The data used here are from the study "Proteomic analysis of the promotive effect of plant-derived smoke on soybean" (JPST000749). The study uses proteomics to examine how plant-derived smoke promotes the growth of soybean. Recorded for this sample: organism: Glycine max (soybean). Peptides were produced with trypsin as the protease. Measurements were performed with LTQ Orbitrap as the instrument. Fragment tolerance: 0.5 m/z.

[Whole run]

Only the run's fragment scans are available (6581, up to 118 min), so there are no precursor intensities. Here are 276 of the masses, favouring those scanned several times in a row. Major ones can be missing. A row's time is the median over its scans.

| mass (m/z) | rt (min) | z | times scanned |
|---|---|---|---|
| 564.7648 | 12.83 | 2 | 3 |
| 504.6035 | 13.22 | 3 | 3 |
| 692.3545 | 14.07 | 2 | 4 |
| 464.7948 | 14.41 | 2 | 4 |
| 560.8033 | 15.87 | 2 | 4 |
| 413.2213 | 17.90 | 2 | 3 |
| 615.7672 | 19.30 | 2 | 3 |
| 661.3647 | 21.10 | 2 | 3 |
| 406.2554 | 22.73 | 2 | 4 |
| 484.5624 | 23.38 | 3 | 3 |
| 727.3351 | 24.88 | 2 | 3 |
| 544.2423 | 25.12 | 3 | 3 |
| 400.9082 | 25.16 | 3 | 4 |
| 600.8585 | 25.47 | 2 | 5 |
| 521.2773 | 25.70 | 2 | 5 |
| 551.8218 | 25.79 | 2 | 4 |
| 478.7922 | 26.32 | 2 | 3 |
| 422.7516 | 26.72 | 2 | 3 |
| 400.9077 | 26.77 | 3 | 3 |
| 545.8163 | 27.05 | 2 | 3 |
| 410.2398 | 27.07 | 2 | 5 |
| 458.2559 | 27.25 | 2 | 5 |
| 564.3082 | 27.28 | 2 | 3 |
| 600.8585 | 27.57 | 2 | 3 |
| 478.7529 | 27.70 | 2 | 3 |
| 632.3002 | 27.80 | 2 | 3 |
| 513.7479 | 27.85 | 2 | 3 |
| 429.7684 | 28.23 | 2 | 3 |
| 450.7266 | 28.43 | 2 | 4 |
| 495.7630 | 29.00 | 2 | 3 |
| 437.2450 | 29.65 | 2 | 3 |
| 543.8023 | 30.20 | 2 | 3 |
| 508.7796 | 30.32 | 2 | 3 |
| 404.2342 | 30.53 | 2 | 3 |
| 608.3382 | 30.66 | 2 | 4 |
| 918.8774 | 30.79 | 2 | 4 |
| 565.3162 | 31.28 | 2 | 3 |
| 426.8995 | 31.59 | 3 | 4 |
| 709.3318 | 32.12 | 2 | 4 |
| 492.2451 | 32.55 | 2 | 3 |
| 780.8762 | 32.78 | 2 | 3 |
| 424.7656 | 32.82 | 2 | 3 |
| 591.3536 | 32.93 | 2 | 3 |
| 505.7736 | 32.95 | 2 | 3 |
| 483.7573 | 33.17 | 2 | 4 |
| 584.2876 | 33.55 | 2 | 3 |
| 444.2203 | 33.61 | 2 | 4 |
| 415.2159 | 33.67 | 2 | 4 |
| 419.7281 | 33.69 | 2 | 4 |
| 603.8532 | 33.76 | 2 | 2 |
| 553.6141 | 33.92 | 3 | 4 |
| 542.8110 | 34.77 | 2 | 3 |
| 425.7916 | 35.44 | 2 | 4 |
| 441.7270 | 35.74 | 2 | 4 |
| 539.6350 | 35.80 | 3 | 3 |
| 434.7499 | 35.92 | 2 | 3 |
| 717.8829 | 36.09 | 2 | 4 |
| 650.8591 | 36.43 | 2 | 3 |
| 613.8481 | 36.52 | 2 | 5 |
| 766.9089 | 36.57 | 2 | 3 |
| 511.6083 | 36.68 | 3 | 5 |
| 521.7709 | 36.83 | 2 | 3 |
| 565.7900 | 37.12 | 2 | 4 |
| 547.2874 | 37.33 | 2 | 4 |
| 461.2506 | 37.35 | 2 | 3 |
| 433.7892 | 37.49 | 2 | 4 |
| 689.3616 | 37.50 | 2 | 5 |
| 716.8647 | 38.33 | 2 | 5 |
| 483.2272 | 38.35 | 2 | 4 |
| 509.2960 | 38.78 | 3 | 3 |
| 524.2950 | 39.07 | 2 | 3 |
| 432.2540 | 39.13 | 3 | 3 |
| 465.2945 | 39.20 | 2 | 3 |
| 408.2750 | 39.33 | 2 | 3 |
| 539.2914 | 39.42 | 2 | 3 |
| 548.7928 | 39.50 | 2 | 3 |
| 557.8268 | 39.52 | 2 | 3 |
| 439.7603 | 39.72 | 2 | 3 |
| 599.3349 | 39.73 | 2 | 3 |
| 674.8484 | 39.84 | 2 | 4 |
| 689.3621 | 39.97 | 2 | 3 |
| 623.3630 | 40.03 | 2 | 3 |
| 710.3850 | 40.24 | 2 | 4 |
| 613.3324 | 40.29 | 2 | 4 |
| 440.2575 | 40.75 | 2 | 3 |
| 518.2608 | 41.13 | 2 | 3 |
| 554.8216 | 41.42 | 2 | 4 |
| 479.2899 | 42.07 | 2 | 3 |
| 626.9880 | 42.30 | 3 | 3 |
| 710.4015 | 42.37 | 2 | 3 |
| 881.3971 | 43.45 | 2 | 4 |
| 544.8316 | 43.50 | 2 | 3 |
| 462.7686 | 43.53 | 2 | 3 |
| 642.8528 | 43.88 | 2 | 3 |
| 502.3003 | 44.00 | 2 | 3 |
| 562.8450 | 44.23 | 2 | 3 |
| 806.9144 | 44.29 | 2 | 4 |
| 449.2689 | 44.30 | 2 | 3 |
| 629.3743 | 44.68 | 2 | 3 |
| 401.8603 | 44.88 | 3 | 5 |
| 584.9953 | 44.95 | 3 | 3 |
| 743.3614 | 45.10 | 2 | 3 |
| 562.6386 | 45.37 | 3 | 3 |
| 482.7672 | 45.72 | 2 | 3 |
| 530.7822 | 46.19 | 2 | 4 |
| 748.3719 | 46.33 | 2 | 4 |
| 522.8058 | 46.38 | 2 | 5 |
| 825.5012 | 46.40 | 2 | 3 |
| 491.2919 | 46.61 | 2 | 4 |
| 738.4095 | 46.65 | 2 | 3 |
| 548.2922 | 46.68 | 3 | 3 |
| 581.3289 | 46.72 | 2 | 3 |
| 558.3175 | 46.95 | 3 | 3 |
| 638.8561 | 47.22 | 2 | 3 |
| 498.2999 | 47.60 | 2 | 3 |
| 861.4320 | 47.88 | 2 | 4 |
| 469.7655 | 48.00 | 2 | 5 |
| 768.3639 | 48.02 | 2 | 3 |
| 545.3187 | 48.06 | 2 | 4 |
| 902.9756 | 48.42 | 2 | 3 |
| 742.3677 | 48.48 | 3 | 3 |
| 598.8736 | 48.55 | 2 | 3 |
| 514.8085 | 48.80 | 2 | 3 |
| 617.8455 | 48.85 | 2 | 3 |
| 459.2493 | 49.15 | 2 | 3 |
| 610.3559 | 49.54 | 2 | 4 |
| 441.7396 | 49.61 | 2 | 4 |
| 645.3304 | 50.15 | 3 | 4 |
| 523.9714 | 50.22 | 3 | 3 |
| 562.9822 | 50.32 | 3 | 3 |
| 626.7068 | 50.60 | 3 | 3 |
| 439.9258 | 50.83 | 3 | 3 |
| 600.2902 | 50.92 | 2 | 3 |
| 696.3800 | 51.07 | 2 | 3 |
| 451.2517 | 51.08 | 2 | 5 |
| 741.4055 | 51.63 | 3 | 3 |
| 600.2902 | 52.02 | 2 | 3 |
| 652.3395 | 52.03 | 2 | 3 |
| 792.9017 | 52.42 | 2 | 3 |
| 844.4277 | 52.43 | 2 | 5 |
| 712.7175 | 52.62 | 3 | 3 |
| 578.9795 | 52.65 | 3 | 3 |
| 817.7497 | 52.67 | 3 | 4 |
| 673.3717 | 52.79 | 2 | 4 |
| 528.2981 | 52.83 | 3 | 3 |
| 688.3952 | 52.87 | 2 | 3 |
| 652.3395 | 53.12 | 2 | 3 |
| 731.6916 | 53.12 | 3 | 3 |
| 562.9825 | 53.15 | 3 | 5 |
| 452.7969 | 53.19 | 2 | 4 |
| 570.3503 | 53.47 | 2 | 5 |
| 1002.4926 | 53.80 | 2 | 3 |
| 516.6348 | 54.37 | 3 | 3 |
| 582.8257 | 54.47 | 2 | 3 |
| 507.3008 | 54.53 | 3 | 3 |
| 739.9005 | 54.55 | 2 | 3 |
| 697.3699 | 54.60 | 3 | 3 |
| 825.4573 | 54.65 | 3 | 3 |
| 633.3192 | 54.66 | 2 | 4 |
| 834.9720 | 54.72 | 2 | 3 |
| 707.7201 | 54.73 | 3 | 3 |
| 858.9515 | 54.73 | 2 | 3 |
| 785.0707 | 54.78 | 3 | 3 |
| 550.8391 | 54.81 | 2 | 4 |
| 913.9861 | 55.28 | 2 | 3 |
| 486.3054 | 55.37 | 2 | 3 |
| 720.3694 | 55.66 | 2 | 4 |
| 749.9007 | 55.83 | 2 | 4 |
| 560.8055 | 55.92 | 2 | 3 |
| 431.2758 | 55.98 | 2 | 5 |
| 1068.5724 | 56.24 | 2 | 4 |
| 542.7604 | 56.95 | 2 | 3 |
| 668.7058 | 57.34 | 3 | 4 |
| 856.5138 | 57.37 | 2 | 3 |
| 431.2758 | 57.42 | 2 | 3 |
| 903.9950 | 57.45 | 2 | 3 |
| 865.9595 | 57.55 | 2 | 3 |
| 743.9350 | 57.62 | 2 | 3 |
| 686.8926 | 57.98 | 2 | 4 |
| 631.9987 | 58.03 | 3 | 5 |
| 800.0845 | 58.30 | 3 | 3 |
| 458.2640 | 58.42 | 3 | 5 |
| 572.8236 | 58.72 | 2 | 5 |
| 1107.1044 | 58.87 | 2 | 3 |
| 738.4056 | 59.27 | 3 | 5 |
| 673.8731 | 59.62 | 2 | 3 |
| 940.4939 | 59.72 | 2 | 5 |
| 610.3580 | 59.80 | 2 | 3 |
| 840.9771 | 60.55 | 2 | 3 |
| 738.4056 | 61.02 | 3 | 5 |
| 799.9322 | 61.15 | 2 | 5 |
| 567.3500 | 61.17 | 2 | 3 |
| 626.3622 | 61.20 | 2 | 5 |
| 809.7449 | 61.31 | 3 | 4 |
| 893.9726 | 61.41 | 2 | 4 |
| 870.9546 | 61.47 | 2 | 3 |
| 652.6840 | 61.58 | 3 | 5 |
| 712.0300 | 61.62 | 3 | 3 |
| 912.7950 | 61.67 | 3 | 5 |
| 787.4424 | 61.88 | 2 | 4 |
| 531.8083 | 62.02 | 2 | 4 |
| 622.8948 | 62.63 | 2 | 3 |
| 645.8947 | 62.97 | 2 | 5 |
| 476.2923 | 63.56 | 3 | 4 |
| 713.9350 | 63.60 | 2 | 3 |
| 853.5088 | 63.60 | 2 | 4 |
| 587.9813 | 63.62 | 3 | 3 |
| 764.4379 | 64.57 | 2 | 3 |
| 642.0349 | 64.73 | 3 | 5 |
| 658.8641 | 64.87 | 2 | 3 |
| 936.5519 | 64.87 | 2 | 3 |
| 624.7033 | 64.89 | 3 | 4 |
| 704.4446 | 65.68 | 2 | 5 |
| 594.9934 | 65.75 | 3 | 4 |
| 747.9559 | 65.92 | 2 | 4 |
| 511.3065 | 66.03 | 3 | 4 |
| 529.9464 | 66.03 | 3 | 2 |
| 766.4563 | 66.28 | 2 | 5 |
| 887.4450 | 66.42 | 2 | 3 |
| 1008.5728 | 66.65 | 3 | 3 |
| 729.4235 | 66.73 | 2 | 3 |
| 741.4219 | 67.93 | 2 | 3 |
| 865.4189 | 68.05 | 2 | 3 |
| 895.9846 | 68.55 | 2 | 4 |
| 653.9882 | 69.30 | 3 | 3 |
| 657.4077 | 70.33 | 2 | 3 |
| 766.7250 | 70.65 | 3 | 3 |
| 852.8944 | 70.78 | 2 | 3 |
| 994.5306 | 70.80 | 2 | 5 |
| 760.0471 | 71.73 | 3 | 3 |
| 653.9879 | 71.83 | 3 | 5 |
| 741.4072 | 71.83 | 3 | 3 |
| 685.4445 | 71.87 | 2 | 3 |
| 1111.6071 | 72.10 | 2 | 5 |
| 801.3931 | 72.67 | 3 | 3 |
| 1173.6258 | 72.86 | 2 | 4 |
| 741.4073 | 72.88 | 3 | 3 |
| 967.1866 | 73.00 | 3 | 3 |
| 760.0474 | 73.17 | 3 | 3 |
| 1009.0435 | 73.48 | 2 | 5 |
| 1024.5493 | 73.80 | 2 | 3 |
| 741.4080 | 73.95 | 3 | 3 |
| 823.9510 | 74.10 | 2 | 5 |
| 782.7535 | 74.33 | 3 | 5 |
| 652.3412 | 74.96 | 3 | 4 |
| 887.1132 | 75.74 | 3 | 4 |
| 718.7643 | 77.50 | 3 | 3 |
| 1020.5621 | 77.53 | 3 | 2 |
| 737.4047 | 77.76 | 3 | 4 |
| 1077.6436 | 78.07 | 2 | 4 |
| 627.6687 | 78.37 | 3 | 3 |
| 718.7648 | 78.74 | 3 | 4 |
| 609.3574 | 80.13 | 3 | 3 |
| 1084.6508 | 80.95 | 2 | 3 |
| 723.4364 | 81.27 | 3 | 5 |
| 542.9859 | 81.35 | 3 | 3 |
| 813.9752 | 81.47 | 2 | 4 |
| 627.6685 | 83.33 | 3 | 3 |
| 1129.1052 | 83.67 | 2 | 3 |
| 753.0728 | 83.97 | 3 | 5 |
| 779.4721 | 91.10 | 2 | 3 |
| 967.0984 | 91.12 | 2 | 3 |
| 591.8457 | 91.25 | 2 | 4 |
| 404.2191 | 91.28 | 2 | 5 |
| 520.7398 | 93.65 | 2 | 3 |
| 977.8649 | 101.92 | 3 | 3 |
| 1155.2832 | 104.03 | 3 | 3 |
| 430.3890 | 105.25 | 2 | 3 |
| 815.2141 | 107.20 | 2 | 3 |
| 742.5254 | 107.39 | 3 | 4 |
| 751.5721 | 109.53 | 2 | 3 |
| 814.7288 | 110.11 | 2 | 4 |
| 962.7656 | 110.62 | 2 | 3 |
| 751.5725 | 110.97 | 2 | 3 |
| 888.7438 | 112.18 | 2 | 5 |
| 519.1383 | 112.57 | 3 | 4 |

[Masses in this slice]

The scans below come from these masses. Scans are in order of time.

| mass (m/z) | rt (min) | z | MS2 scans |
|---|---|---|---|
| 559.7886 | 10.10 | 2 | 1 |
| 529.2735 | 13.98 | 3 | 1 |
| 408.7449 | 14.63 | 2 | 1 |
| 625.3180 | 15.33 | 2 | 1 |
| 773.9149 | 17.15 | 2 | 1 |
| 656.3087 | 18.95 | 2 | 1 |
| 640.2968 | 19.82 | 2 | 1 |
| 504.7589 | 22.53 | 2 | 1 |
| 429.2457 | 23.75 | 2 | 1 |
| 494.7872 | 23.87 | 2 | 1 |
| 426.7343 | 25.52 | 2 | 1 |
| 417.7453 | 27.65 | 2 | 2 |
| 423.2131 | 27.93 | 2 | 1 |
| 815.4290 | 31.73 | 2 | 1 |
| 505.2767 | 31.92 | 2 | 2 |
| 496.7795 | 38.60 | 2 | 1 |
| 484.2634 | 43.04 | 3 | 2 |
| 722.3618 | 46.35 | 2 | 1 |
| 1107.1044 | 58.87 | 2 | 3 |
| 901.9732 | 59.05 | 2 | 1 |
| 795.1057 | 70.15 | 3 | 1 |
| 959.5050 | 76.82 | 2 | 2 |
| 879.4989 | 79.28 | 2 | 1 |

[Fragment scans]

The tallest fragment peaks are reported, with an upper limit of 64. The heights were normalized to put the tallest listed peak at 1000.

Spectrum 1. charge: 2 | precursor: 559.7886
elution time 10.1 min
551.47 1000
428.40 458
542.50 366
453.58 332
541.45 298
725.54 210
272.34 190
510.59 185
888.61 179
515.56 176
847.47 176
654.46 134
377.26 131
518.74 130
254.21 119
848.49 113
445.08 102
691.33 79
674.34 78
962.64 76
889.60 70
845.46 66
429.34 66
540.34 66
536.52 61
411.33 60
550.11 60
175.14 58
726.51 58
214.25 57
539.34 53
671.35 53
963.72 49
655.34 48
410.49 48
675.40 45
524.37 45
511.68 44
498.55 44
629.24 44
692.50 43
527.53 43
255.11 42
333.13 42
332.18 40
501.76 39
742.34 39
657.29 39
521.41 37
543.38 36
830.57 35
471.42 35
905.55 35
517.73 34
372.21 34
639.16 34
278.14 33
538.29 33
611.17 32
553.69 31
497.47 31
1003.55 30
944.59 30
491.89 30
Fragment ions: {"175.14": "y(1)", "214.25": "b(2)", "254.21": "y(2)-H2O", "272.34": "y(2)", "377.26": "b(3)", "411.33": "y(3)-NH3", "428.40": "y(3)", "429.34": "y(3) 13C", "453.58": "y(7)^2", "510.59": "y(8)^2", "539.34": "y(4)-H2O", "540.34": "y(4)-NH3", "654.46": "y(5)-NH3", "655.34": "y(5)-NH3 13C", "671.35": "y(5)", "674.34": "b(6)-NH3", "691.33": "b(6)", "692.50": "b(6) 13C", "847.47": "b(7)", "848.49": "b(7) 13C", "905.55": "y(7)", "944.59": "b(8)"}
Ranked matches: {"VNYANERPR": "99%"}

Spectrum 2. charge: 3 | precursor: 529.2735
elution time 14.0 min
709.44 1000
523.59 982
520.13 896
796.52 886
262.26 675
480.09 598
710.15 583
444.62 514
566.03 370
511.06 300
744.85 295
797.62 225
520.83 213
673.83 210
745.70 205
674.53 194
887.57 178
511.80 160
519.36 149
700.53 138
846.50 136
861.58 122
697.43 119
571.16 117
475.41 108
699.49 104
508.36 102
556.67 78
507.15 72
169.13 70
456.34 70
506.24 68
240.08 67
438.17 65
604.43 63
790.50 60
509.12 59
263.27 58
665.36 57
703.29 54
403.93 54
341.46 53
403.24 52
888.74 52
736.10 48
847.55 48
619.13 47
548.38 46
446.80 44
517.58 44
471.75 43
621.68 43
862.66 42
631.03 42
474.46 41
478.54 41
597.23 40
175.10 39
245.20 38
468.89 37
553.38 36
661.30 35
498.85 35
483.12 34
Fragment ions: {"169.13": "b(2)", "240.08": "b(3)", "444.62": "y(8)^2", "456.34": "b(5)", "475.41": "y(4)", "508.36": "y(9)^2", "523.59": "prec-H2O^3", "553.38": "b(6)-H2O", "566.03": "y(10)^2", "571.16": "b(6)", "604.43": "y(5)", "673.83": "y(12)^2", "699.49": "b(7)", "700.53": "y(13)-H2O^2", "709.44": "y(13)^2", "744.85": "y(14)^2", "790.50": "y(7)", "796.52": "b(8)", "797.62": "b(8) 13C", "887.57": "y(8)", "888.74": "y(8) 13C"}
Ranked matches: {"PAASEDKPSVEVQTK": "99%"}

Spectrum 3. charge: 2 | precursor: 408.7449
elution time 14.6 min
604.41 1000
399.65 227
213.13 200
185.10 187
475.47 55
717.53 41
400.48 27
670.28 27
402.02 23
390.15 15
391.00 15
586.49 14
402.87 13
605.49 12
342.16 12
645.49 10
Fragment ions: {"185.10": "a(2)", "213.13": "b(2)", "399.65": "prec-H2O^2", "475.47": "y(4)", "604.41": "y(5)", "605.49": "y(5) 13C", "670.28": "b(6)", "717.53": "y(6)"}
Ranked matches: {"VIESLQK": "85%", "IVESQIK": "10%"}
Another sequence also explains some of the peaks.

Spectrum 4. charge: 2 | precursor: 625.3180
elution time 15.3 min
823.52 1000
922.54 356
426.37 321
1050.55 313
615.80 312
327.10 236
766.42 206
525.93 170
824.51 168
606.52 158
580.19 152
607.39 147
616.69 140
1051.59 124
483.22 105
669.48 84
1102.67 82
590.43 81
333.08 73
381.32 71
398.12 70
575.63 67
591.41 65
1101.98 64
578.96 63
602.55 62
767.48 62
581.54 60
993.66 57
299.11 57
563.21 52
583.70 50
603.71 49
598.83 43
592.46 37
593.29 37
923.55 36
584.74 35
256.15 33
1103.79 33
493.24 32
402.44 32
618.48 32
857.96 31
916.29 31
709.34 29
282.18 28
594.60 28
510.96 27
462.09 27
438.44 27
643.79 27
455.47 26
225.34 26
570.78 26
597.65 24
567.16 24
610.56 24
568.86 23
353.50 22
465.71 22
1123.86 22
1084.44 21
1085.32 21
Fragment ions: {"256.15": "b(3)", "327.10": "b(4)", "426.37": "b(5)", "483.22": "b(6)", "493.24": "y(4)", "525.93": "y(11)^2", "580.19": "y(5)", "615.80": "prec-H2O^2", "669.48": "b(8)", "709.34": "y(6)", "766.42": "y(7)", "767.48": "y(7) 13C", "823.52": "y(8)", "824.51": "y(8) 13C", "922.54": "y(9)", "923.55": "y(9) 13C", "993.66": "y(10)", "1050.55": "y(11)", "1051.59": "y(11) 13C", "1084.44": "b(12)-H2O", "1102.67": "b(12)", "1103.79": "b(12) 13C"}
Ranked matches: {"VVGAVGGESC[+57.0215]SVK via the M+1 peak": "99%"}

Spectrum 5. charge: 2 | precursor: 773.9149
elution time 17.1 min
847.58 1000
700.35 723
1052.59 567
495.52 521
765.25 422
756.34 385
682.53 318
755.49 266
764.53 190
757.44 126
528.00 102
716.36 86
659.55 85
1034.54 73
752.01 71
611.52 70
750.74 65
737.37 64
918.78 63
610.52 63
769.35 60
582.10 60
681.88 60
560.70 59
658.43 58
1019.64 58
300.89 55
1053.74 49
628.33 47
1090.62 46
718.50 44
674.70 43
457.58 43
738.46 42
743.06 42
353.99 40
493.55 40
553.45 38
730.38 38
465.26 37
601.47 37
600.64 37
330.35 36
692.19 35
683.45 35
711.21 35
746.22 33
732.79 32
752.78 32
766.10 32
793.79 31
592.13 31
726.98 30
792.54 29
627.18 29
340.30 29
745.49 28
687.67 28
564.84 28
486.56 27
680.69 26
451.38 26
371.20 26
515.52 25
Fragment ions: {"495.52": "y(5)", "601.47": "a(8)", "611.52": "b(8)-H2O", "682.53": "b(9)-H2O", "683.45": "b(9)-H2O 13C", "700.35": "b(9)", "765.25": "prec-H2O^2", "847.58": "y(9)", "1019.64": "y(11)", "1034.54": "b(13)-H2O", "1052.59": "b(13)", "1053.74": "b(13) 13C", "1090.62": "y(12)"}
Ranked matches: {"ATAAAAATAPPSAPPPGK": "99%"}

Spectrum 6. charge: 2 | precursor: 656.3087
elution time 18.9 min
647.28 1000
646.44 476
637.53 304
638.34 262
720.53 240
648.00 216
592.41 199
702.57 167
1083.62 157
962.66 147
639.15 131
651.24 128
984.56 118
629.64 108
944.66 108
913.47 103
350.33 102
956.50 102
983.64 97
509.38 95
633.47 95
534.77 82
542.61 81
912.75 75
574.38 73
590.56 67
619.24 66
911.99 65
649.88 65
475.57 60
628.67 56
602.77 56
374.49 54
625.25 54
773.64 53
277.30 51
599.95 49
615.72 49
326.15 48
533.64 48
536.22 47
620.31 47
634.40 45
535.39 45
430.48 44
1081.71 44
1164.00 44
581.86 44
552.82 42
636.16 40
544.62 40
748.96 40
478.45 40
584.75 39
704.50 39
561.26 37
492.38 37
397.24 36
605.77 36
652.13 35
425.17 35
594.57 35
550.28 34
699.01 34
Fragment ions: {"350.33": "y(3)", "478.45": "y(4)", "592.41": "b(5) or y(6)", "647.28": "prec-H2O^2", "702.57": "b(6)-H2O", "720.53": "b(6) or y(7)", "944.66": "b(9)-H2O", "956.50": "y(9)", "962.66": "b(9)"}
Ranked matches: {"EILHVQGGQC[+57.0215]GN": "99%"}

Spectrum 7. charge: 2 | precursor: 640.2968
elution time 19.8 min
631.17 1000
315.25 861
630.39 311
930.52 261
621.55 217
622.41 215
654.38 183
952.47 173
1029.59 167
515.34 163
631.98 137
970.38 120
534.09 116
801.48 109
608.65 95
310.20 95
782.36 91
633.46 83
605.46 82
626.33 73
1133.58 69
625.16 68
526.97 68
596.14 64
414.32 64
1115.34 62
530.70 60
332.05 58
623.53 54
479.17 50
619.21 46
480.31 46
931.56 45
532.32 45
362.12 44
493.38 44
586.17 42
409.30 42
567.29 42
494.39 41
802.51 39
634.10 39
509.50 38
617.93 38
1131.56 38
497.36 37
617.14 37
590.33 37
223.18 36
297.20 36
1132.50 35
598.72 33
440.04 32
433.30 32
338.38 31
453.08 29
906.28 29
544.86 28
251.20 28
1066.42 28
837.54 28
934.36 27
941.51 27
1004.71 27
Fragment ions: {"223.18": "a(2)", "251.20": "b(2)", "310.20": "y(2)", "409.30": "y(3)", "515.34": "y(9)^2", "567.29": "y(5)", "626.33": "b(5)", "631.17": "prec-H2O^2", "654.38": "y(6)", "782.36": "b(7)-H2O", "801.48": "y(7)", "802.51": "y(7) 13C", "930.52": "y(8)", "931.56": "y(8) 13C", "952.47": "b(9)-H2O", "970.38": "b(9)", "1029.59": "y(9)", "1133.58": "b(10)"}
Ranked matches: {"YSVEM[+15.9949]SSAVYK": "99%"}

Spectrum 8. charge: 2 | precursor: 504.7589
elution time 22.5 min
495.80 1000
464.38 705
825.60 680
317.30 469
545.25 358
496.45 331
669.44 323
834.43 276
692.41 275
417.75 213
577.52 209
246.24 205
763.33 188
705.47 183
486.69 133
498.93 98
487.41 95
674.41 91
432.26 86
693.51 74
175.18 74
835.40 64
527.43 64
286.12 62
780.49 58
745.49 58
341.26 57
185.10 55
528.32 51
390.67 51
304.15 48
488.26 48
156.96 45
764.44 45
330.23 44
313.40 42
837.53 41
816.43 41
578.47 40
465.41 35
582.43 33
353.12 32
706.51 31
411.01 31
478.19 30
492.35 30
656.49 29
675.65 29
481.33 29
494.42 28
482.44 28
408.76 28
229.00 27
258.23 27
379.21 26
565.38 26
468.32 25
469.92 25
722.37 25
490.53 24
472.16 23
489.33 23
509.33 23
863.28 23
Fragment ions: {"246.24": "y(2)", "286.12": "b(3)-H2O", "304.15": "b(3)", "317.30": "y(3)", "417.75": "y(7)^2", "432.26": "b(4)", "464.38": "y(4)", "465.41": "y(4) 13C", "495.80": "prec-H2O^2", "545.25": "b(5)", "577.52": "y(5)", "578.47": "y(5) 13C", "674.41": "b(6)-H2O", "692.41": "b(6)", "693.51": "b(6) 13C", "705.47": "y(6)", "706.51": "y(6) 13C", "745.49": "b(7)-H2O", "763.33": "b(7)", "764.44": "b(7) 13C", "834.43": "b(8) or y(7)"}
Ranked matches: {"SSEQLFAAR": "99%"}

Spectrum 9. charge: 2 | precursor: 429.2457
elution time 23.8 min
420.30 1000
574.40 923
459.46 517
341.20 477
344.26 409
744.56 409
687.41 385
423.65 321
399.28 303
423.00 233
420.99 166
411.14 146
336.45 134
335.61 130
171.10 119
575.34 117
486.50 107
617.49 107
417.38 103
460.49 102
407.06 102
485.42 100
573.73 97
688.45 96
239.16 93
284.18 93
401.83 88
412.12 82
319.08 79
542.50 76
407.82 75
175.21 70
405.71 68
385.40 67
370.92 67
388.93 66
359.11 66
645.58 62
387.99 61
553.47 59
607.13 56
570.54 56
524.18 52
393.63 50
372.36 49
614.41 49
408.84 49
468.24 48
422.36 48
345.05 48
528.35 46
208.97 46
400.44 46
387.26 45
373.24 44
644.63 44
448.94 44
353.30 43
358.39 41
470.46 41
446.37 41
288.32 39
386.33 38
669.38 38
Fragment ions: {"171.10": "b(2)", "175.21": "y(1)", "284.18": "b(3)", "288.32": "y(2)", "344.26": "y(6)^2", "399.28": "b(4)", "400.44": "b(4) 13C", "420.30": "prec-H2O^2", "459.46": "y(4)", "460.49": "y(4) 13C", "570.54": "b(6)", "574.40": "y(5)", "575.34": "y(5) 13C", "669.38": "y(6)-H2O", "687.41": "y(6)", "688.45": "y(6) 13C", "744.56": "y(7)"}
Ranked matches: {"LGIDGNIR": "98%"}

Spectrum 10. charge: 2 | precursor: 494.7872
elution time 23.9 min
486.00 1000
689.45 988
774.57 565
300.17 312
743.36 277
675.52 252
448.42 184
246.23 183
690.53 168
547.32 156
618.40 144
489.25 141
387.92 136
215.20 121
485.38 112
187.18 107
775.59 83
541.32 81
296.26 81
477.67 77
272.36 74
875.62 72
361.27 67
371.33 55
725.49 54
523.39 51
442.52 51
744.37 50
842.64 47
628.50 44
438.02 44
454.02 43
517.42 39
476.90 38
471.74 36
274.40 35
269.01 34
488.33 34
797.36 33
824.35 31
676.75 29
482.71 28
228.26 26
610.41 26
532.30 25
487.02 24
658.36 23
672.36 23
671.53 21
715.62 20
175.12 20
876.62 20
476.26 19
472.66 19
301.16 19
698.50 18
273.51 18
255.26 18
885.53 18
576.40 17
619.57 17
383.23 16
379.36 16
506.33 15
Fragment ions: {"187.18": "a(2)", "215.20": "b(2)", "228.26": "y(2)-H2O", "246.23": "y(2)", "274.40": "y(5)^2", "296.26": "b(3)-H2O", "361.27": "y(3)", "387.92": "y(7)^2", "448.42": "y(4)", "486.00": "prec-H2O^2", "523.39": "b(5)-H2O", "541.32": "b(5)", "547.32": "y(5)", "610.41": "b(6)-H2O", "628.50": "b(6)", "658.36": "y(6)-NH3", "675.52": "y(6)", "725.49": "b(7)-H2O", "743.36": "b(7)", "744.37": "b(7) 13C", "774.57": "y(7)", "775.59": "y(7) 13C", "842.64": "b(8)", "875.62": "y(8)", "876.62": "y(8) 13C"}
Ranked matches: {"LTVQVSDVK": "99%"}

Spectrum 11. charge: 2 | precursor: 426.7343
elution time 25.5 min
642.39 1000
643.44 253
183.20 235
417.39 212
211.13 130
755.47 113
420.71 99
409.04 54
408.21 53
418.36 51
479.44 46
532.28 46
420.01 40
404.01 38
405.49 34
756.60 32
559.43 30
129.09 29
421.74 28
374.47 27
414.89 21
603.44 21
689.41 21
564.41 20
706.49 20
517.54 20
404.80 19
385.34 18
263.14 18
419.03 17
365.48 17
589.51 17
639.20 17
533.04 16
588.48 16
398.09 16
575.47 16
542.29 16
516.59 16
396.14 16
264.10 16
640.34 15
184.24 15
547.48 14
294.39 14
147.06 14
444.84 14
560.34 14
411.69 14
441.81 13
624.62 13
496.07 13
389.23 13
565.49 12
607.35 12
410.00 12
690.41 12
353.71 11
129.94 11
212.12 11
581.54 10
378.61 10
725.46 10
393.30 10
Fragment ions: {"129.09": "y(1)-H2O", "183.20": "a(2)", "211.13": "b(2)", "374.47": "b(3)", "479.44": "y(4)", "559.43": "b(5)", "560.34": "b(5) 13C", "642.39": "y(5)", "643.44": "y(5) 13C", "689.41": "b(6)-NH3", "690.41": "b(6)-NH3 13C", "755.47": "y(6)", "756.60": "y(6) 13C"}
Ranked matches: {"PIYNAFK": "99%"}

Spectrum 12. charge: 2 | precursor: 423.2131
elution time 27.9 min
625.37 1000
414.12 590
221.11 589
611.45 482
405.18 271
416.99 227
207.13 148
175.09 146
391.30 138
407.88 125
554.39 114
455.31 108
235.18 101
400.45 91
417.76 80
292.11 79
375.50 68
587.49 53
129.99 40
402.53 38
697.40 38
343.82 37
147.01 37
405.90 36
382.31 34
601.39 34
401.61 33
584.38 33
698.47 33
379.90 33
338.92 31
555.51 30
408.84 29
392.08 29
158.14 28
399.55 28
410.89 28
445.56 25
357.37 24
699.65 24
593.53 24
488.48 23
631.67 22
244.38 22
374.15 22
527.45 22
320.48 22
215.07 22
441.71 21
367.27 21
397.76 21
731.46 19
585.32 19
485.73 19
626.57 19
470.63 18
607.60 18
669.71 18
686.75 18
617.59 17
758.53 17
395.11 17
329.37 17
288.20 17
Fragment ions: {"207.13": "a(2)", "235.18": "b(2)", "244.38": "y(2)", "292.11": "b(3)", "391.30": "y(3)", "414.12": "prec-H2O^2", "455.31": "b(4)", "554.39": "y(4)", "555.51": "y(4) 13C", "584.38": "b(5)-H2O", "611.45": "y(5)"}
Ranked matches: {"SFGYFPK": "95%"}

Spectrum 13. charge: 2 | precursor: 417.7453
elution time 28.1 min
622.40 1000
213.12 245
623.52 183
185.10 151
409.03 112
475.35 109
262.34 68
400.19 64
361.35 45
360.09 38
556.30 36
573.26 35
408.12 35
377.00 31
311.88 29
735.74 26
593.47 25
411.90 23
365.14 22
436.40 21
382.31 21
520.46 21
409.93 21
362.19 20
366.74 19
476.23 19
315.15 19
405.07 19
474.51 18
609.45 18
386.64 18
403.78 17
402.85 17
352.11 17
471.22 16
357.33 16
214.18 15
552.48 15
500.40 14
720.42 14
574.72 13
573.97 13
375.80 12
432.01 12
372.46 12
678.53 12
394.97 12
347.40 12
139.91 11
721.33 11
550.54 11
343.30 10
Fragment ions: {"185.10": "a(2)", "213.12": "b(2)", "262.34": "y(2)", "311.88": "y(5)^2", "361.35": "y(3)", "409.03": "prec-H2O^2", "475.35": "y(4)", "476.23": "y(4) 13C", "556.30": "b(5)-NH3", "573.26": "b(5)", "622.40": "y(5)", "623.52": "y(5) 13C"}
Ranked matches: {"VLFNVSR": "99%"}

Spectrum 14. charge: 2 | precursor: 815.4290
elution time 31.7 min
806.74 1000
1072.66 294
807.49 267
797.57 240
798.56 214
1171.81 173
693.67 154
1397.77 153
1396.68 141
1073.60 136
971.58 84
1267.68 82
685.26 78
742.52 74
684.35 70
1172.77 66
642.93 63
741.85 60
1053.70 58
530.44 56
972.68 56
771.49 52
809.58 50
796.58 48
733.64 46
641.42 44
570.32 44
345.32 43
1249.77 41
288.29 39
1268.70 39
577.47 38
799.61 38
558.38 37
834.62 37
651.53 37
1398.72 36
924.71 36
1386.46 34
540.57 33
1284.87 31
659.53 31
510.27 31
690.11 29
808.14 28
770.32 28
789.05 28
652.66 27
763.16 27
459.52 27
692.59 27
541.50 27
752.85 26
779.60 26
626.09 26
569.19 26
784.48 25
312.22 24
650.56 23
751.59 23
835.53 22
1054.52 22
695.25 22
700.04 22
Fragment ions: {"345.32": "y(3)-H2O", "530.44": "a(5)", "540.57": "b(5)-H2O", "558.38": "b(5)", "577.47": "y(5)", "641.42": "b(6)-H2O", "642.93": "y(11)^2", "659.53": "b(6)", "693.67": "y(12)^2", "796.58": "b(7)", "806.74": "prec-H2O^2", "834.62": "y(7)", "835.53": "y(7) 13C", "924.71": "b(8)", "971.58": "y(8)", "972.68": "y(8) 13C", "1053.70": "b(9)", "1054.52": "b(9) 13C", "1072.66": "y(9)", "1073.60": "y(9) 13C", "1171.81": "y(10)", "1172.77": "y(10) 13C", "1249.77": "b(11)-H2O", "1267.68": "b(11) or y(11)-NH3", "1284.87": "y(11)", "1396.68": "b(12)", "1397.77": "b(12) 13C"}
Ranked matches: {"FPTLVTHQETLESK": "99%"}

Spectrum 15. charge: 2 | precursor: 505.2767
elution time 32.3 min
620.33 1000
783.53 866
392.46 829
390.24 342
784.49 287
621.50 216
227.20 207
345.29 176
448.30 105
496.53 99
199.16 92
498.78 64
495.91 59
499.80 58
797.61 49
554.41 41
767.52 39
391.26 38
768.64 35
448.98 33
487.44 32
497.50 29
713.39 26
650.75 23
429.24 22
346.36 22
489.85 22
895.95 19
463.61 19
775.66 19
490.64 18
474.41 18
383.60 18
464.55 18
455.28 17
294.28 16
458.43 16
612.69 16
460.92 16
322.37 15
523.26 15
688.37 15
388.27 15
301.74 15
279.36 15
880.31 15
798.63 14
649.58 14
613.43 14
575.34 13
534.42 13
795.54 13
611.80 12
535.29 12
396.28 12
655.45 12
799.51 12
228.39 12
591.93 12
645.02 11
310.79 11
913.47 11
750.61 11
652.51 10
Fragment ions: {"199.16": "a(2)", "227.20": "b(2)", "390.24": "b(3)", "391.26": "b(3) 13C", "392.46": "y(6)^2", "448.98": "y(7)^2", "487.44": "b(4)", "496.53": "prec-H2O^2", "620.33": "y(5)", "621.50": "y(5) 13C", "783.53": "y(6)", "784.49": "y(6) 13C"}
Ranked matches: {"LLYPSNFR": "95%"}

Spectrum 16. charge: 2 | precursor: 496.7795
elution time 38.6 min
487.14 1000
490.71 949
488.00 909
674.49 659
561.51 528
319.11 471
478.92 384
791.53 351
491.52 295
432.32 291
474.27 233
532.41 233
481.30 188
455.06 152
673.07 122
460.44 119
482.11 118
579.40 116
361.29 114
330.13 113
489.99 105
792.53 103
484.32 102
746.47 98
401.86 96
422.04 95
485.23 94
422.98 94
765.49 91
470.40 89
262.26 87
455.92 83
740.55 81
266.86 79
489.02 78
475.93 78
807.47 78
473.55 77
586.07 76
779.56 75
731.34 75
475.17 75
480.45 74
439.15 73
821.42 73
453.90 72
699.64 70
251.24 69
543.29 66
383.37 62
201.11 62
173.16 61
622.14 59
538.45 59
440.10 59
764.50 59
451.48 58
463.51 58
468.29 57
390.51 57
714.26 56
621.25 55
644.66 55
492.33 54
Fragment ions: {"262.26": "y(2)", "319.11": "b(3)", "361.29": "y(3)", "432.32": "b(4)", "474.27": "y(4)", "475.17": "y(4) 13C", "543.29": "y(5)-H2O", "561.51": "y(5)", "674.49": "y(6)", "731.34": "b(7)", "821.42": "y(7)"}
Ranked matches: {"NGFISLVSR": "99%"}

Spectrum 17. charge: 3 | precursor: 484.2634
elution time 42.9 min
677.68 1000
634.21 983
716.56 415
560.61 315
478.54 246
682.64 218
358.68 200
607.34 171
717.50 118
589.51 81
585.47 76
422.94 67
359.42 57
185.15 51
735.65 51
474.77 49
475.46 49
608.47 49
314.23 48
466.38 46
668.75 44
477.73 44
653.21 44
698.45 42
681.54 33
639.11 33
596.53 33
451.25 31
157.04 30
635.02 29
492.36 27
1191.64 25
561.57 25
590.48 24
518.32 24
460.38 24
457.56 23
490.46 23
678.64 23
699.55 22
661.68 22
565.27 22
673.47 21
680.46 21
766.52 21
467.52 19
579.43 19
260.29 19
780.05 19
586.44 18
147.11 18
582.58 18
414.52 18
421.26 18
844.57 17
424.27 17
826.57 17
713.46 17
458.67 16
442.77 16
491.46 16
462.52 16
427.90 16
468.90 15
Fragment ions: {"185.15": "b(2)", "314.23": "b(3)-H2O", "358.68": "y(6)^2", "422.94": "y(7)^2", "490.46": "y(4)", "518.32": "b(5)-H2O", "560.61": "y(10)^2", "589.51": "b(6)-H2O", "590.48": "b(6)-H2O 13C", "596.53": "b(11)^2", "607.34": "b(6)", "608.47": "b(6) 13C", "634.21": "y(11)^2", "653.21": "b(12)^2", "677.68": "y(12)^2", "716.56": "y(6)", "717.50": "y(6) 13C", "735.65": "b(7)", "1191.64": "b(11)"}
Ranked matches: {"PSFFGAKPEMVIK": "99%"}

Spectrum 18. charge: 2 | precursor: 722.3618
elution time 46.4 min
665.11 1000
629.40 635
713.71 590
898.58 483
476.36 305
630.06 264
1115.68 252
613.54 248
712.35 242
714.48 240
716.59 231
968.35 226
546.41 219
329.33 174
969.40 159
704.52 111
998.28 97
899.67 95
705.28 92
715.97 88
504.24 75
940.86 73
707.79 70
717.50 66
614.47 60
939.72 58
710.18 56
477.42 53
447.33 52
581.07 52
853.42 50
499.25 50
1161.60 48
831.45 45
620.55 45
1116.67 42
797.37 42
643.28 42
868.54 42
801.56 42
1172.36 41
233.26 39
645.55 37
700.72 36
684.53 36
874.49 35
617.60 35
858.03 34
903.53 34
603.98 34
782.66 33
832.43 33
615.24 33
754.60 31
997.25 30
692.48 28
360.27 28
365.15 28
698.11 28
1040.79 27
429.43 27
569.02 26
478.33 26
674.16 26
Fragment ions: {"329.33": "y(3)", "429.43": "b(4)-H2O", "447.33": "b(4)", "476.36": "y(4)", "477.42": "y(4) 13C", "546.41": "b(5)", "613.54": "y(5)", "614.47": "y(5) 13C", "629.40": "y(10)^2", "665.11": "y(11)^2", "704.52": "a(6)", "712.35": "y(6)", "713.71": "prec-H2O^2", "831.45": "b(7)", "898.58": "y(7)", "899.67": "y(7) 13C", "1115.68": "b(9)", "1116.67": "b(9) 13C"}
Ranked matches: {"DAPYVWVHFPGR": "99%"}

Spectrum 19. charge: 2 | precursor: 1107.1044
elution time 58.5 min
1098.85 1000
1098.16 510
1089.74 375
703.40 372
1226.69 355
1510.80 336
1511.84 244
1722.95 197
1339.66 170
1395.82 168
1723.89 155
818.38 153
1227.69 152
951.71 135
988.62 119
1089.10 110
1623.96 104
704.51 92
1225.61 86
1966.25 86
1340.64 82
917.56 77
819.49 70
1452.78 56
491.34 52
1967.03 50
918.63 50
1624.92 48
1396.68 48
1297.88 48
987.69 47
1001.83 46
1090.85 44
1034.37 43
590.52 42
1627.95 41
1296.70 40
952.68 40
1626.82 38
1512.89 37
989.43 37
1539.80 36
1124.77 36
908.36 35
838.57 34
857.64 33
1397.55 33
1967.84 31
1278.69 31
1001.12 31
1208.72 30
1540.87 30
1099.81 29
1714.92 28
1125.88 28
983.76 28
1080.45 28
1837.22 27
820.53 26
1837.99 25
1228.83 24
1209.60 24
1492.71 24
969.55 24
Fragment ions: {"491.34": "y(4)", "590.52": "y(5)", "703.40": "y(6)", "704.51": "y(6) 13C", "818.38": "y(7)", "819.49": "y(7) 13C", "917.56": "y(8)", "918.63": "y(8) 13C", "951.71": "y(18)^2", "969.55": "b(10)-H2O", "987.69": "b(10)", "988.62": "y(9)", "989.43": "y(9) 13C", "1001.12": "y(19)^2", "1089.74": "y(10)", "1090.85": "y(10) 13C", "1098.16": "prec-H2O^2", "1124.77": "b(11)", "1125.88": "b(11) 13C", "1225.61": "b(12)", "1226.69": "y(11)", "1227.69": "y(11) 13C", "1278.69": "b(13)-H2O", "1296.70": "b(13)", "1339.66": "y(12)", "1340.64": "y(12) 13C", "1395.82": "b(14)", "1396.68": "b(14) 13C", "1452.78": "y(13)", "1492.71": "b(15)-H2O", "1510.80": "b(15)", "1511.84": "b(15) 13C", "1539.80": "y(14)", "1540.87": "y(14) 13C", "1623.96": "b(16)", "1624.92": "b(16) 13C", "1626.82": "y(15)", "1627.95": "y(15) 13C", "1722.95": "b(17)", "1723.89": "b(17) 13C", "1837.22": "b(18)", "1966.25": "b(19)"}
Ranked matches: {"LVVSTSSSLLHTAVDLVNETK": "99%"}

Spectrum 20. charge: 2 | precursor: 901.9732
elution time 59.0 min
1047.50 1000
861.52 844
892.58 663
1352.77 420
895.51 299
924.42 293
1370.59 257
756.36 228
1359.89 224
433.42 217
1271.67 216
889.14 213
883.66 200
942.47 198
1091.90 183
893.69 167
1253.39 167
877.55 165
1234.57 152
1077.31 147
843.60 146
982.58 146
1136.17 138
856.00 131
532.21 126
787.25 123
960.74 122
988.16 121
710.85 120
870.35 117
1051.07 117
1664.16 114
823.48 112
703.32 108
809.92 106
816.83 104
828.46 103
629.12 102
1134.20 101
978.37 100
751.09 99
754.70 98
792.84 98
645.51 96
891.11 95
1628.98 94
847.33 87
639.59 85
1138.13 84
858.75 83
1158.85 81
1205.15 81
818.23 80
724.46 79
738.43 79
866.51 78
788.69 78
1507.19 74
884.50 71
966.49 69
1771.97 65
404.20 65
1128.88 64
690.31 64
Fragment ions: {"532.21": "y(4)", "738.43": "b(7)-H2O", "756.36": "b(7)", "861.52": "y(7)", "892.58": "prec-H2O^2", "924.42": "b(9)-H2O", "942.47": "b(9)", "1047.50": "y(9)", "1271.67": "b(12)", "1352.77": "b(13)-H2O", "1370.59": "b(13)"}
Ranked matches: {"TIVDDLVSVDTLVEER": "90%"}

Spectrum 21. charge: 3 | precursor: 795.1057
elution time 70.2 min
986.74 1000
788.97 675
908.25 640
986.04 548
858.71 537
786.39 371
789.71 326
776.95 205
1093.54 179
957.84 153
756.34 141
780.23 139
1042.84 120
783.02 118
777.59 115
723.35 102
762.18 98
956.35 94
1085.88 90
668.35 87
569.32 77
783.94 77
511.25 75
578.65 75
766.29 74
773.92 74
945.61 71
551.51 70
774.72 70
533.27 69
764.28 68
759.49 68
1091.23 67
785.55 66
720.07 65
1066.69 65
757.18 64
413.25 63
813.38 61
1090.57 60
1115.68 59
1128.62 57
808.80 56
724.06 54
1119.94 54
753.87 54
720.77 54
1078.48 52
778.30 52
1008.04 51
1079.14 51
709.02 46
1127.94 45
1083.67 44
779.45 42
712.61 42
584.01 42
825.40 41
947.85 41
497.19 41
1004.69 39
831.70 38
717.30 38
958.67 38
Fragment ions: {"413.25": "b(4)", "511.25": "y(5)", "569.32": "b(6)", "668.35": "b(7)", "720.07": "y(13)^2", "756.34": "b(14)^2", "759.49": "y(7)", "776.95": "y(14)^2", "788.97": "prec-H2O^3", "858.71": "y(15)^2", "908.25": "y(16)^2", "945.61": "b(9)", "956.35": "b(18)-H2O^2", "957.84": "y(17)^2", "986.04": "y(18)^2", "1042.84": "y(19)^2", "1090.57": "b(20)^2", "1093.54": "y(20)^2", "1115.68": "y(10)"}
Ranked matches: {"TPTIGVVYNPIINELFTGIHGK": "99%"}

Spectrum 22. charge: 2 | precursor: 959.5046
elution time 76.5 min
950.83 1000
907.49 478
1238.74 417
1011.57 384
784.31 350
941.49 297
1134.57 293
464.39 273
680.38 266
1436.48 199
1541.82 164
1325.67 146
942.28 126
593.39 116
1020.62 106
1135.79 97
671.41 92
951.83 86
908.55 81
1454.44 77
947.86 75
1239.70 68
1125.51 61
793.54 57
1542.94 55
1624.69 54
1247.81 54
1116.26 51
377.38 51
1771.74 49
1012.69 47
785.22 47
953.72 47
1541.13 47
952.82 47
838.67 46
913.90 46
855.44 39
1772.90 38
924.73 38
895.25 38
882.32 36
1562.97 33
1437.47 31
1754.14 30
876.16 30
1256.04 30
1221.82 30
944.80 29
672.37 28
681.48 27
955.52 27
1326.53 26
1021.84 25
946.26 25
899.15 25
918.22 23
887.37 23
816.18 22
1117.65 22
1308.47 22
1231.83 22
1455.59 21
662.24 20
Fragment ions: {"377.38": "y(3)", "464.39": "y(4)", "593.39": "y(5)", "662.24": "y(6)-H2O", "671.41": "b(6)", "672.37": "b(6) 13C", "680.38": "y(6)", "681.48": "y(6) 13C", "784.31": "b(7)", "785.22": "b(7) 13C", "793.54": "y(7)", "838.67": "y(15)^2", "895.25": "y(16)^2", "907.49": "y(8)", "908.55": "y(8) 13C", "950.83": "prec-H2O^2", "1011.57": "b(9)", "1012.69": "b(9) 13C", "1020.62": "y(9)", "1117.65": "y(10)-NH3", "1125.51": "b(10)", "1134.57": "y(10)", "1221.82": "b(11)-NH3", "1238.74": "b(11)", "1239.70": "b(11) 13C", "1247.81": "y(11)", "1325.67": "b(12)", "1326.53": "b(12) 13C", "1541.82": "b(14)", "1542.94": "b(14) 13C", "1562.97": "y(14)"}
Ranked matches: {"[+42.0106]-SLLSDLINLNLSESTEK": "99%"}

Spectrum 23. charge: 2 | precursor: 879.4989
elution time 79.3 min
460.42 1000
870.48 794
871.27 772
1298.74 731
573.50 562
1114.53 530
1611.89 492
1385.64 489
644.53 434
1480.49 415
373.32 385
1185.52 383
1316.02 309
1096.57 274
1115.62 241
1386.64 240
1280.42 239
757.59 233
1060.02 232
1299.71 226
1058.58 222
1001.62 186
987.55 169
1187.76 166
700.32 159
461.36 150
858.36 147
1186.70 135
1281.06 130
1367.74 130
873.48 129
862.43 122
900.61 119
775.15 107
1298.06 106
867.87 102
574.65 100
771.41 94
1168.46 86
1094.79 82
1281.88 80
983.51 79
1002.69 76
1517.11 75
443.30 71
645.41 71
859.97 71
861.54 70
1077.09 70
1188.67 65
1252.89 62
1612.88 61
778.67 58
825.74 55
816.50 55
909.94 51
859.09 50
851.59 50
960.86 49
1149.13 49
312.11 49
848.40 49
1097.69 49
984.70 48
Fragment ions: {"312.11": "b(3)-H2O", "373.32": "y(3)", "460.42": "y(4)", "461.36": "y(4) 13C", "573.50": "y(5)", "574.65": "y(5) 13C", "644.53": "y(6)", "645.41": "y(6) 13C", "700.32": "b(6)", "757.59": "y(7)", "771.41": "b(7)", "858.36": "y(8)", "870.48": "prec-H2O^2", "900.61": "b(8)", "983.51": "b(9)-H2O", "984.70": "b(9)-H2O 13C", "987.55": "y(9)", "1001.62": "b(9)", "1002.69": "b(9) 13C", "1058.58": "y(10)", "1096.57": "b(10)-H2O", "1114.53": "b(10)", "1115.62": "b(10) 13C", "1185.52": "b(11)", "1186.70": "b(11) 13C", "1187.76": "y(11)", "1188.67": "y(11) 13C", "1298.74": "b(12)", "1299.71": "b(12) 13C", "1316.02": "y(12)", "1367.74": "b(13)-H2O", "1385.64": "b(13)", "1386.64": "b(13) 13C", "1611.89": "b(15)", "1612.88": "b(15) 13C"}
Ranked matches: {"DLTLQEAETIALSILK": "65%", "ELSLQEAETIALSILK": "20%"}
Another sequence also explains some of the peaks.

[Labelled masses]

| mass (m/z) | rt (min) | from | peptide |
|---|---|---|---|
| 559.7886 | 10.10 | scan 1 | VNYANERPR |
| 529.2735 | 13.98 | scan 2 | PAASEDKPSVEVQTK |
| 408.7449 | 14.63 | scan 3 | VIESLQK |
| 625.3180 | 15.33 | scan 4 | VVGAVGGESC[+57.0215]SVK via the M+1 peak |
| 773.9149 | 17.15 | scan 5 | ATAAAAATAPPSAPPPGK |
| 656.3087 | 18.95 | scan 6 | EILHVQGGQC[+57.0215]GN |
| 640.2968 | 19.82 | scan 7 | YSVEM[+15.9949]SSAVYK |
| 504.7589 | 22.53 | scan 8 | SSEQLFAAR |
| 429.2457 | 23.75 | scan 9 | LGIDGNIR |
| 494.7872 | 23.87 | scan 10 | LTVQVSDVK |
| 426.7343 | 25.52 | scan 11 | PIYNAFK |
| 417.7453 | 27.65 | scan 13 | VLFNVSR |
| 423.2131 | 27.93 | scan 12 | SFGYFPK |
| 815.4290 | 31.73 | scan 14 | FPTLVTHQETLESK |
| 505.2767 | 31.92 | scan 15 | LLYPSNFR |
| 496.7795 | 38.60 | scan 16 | NGFISLVSR |
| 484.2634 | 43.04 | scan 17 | PSFFGAKPEMVIK |
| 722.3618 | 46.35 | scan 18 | DAPYVWVHFPGR |
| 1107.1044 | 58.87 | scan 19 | LVVSTSSSLLHTAVDLVNETK |
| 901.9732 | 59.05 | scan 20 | TIVDDLVSVDTLVEER |
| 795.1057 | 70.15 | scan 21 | TPTIGVVYNPIINELFTGIHGK |
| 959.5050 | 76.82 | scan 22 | [+42.0106]-SLLSDLINLNLSESTEK |
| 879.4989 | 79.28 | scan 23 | DLTLQEAETIALSILK (uncertain) |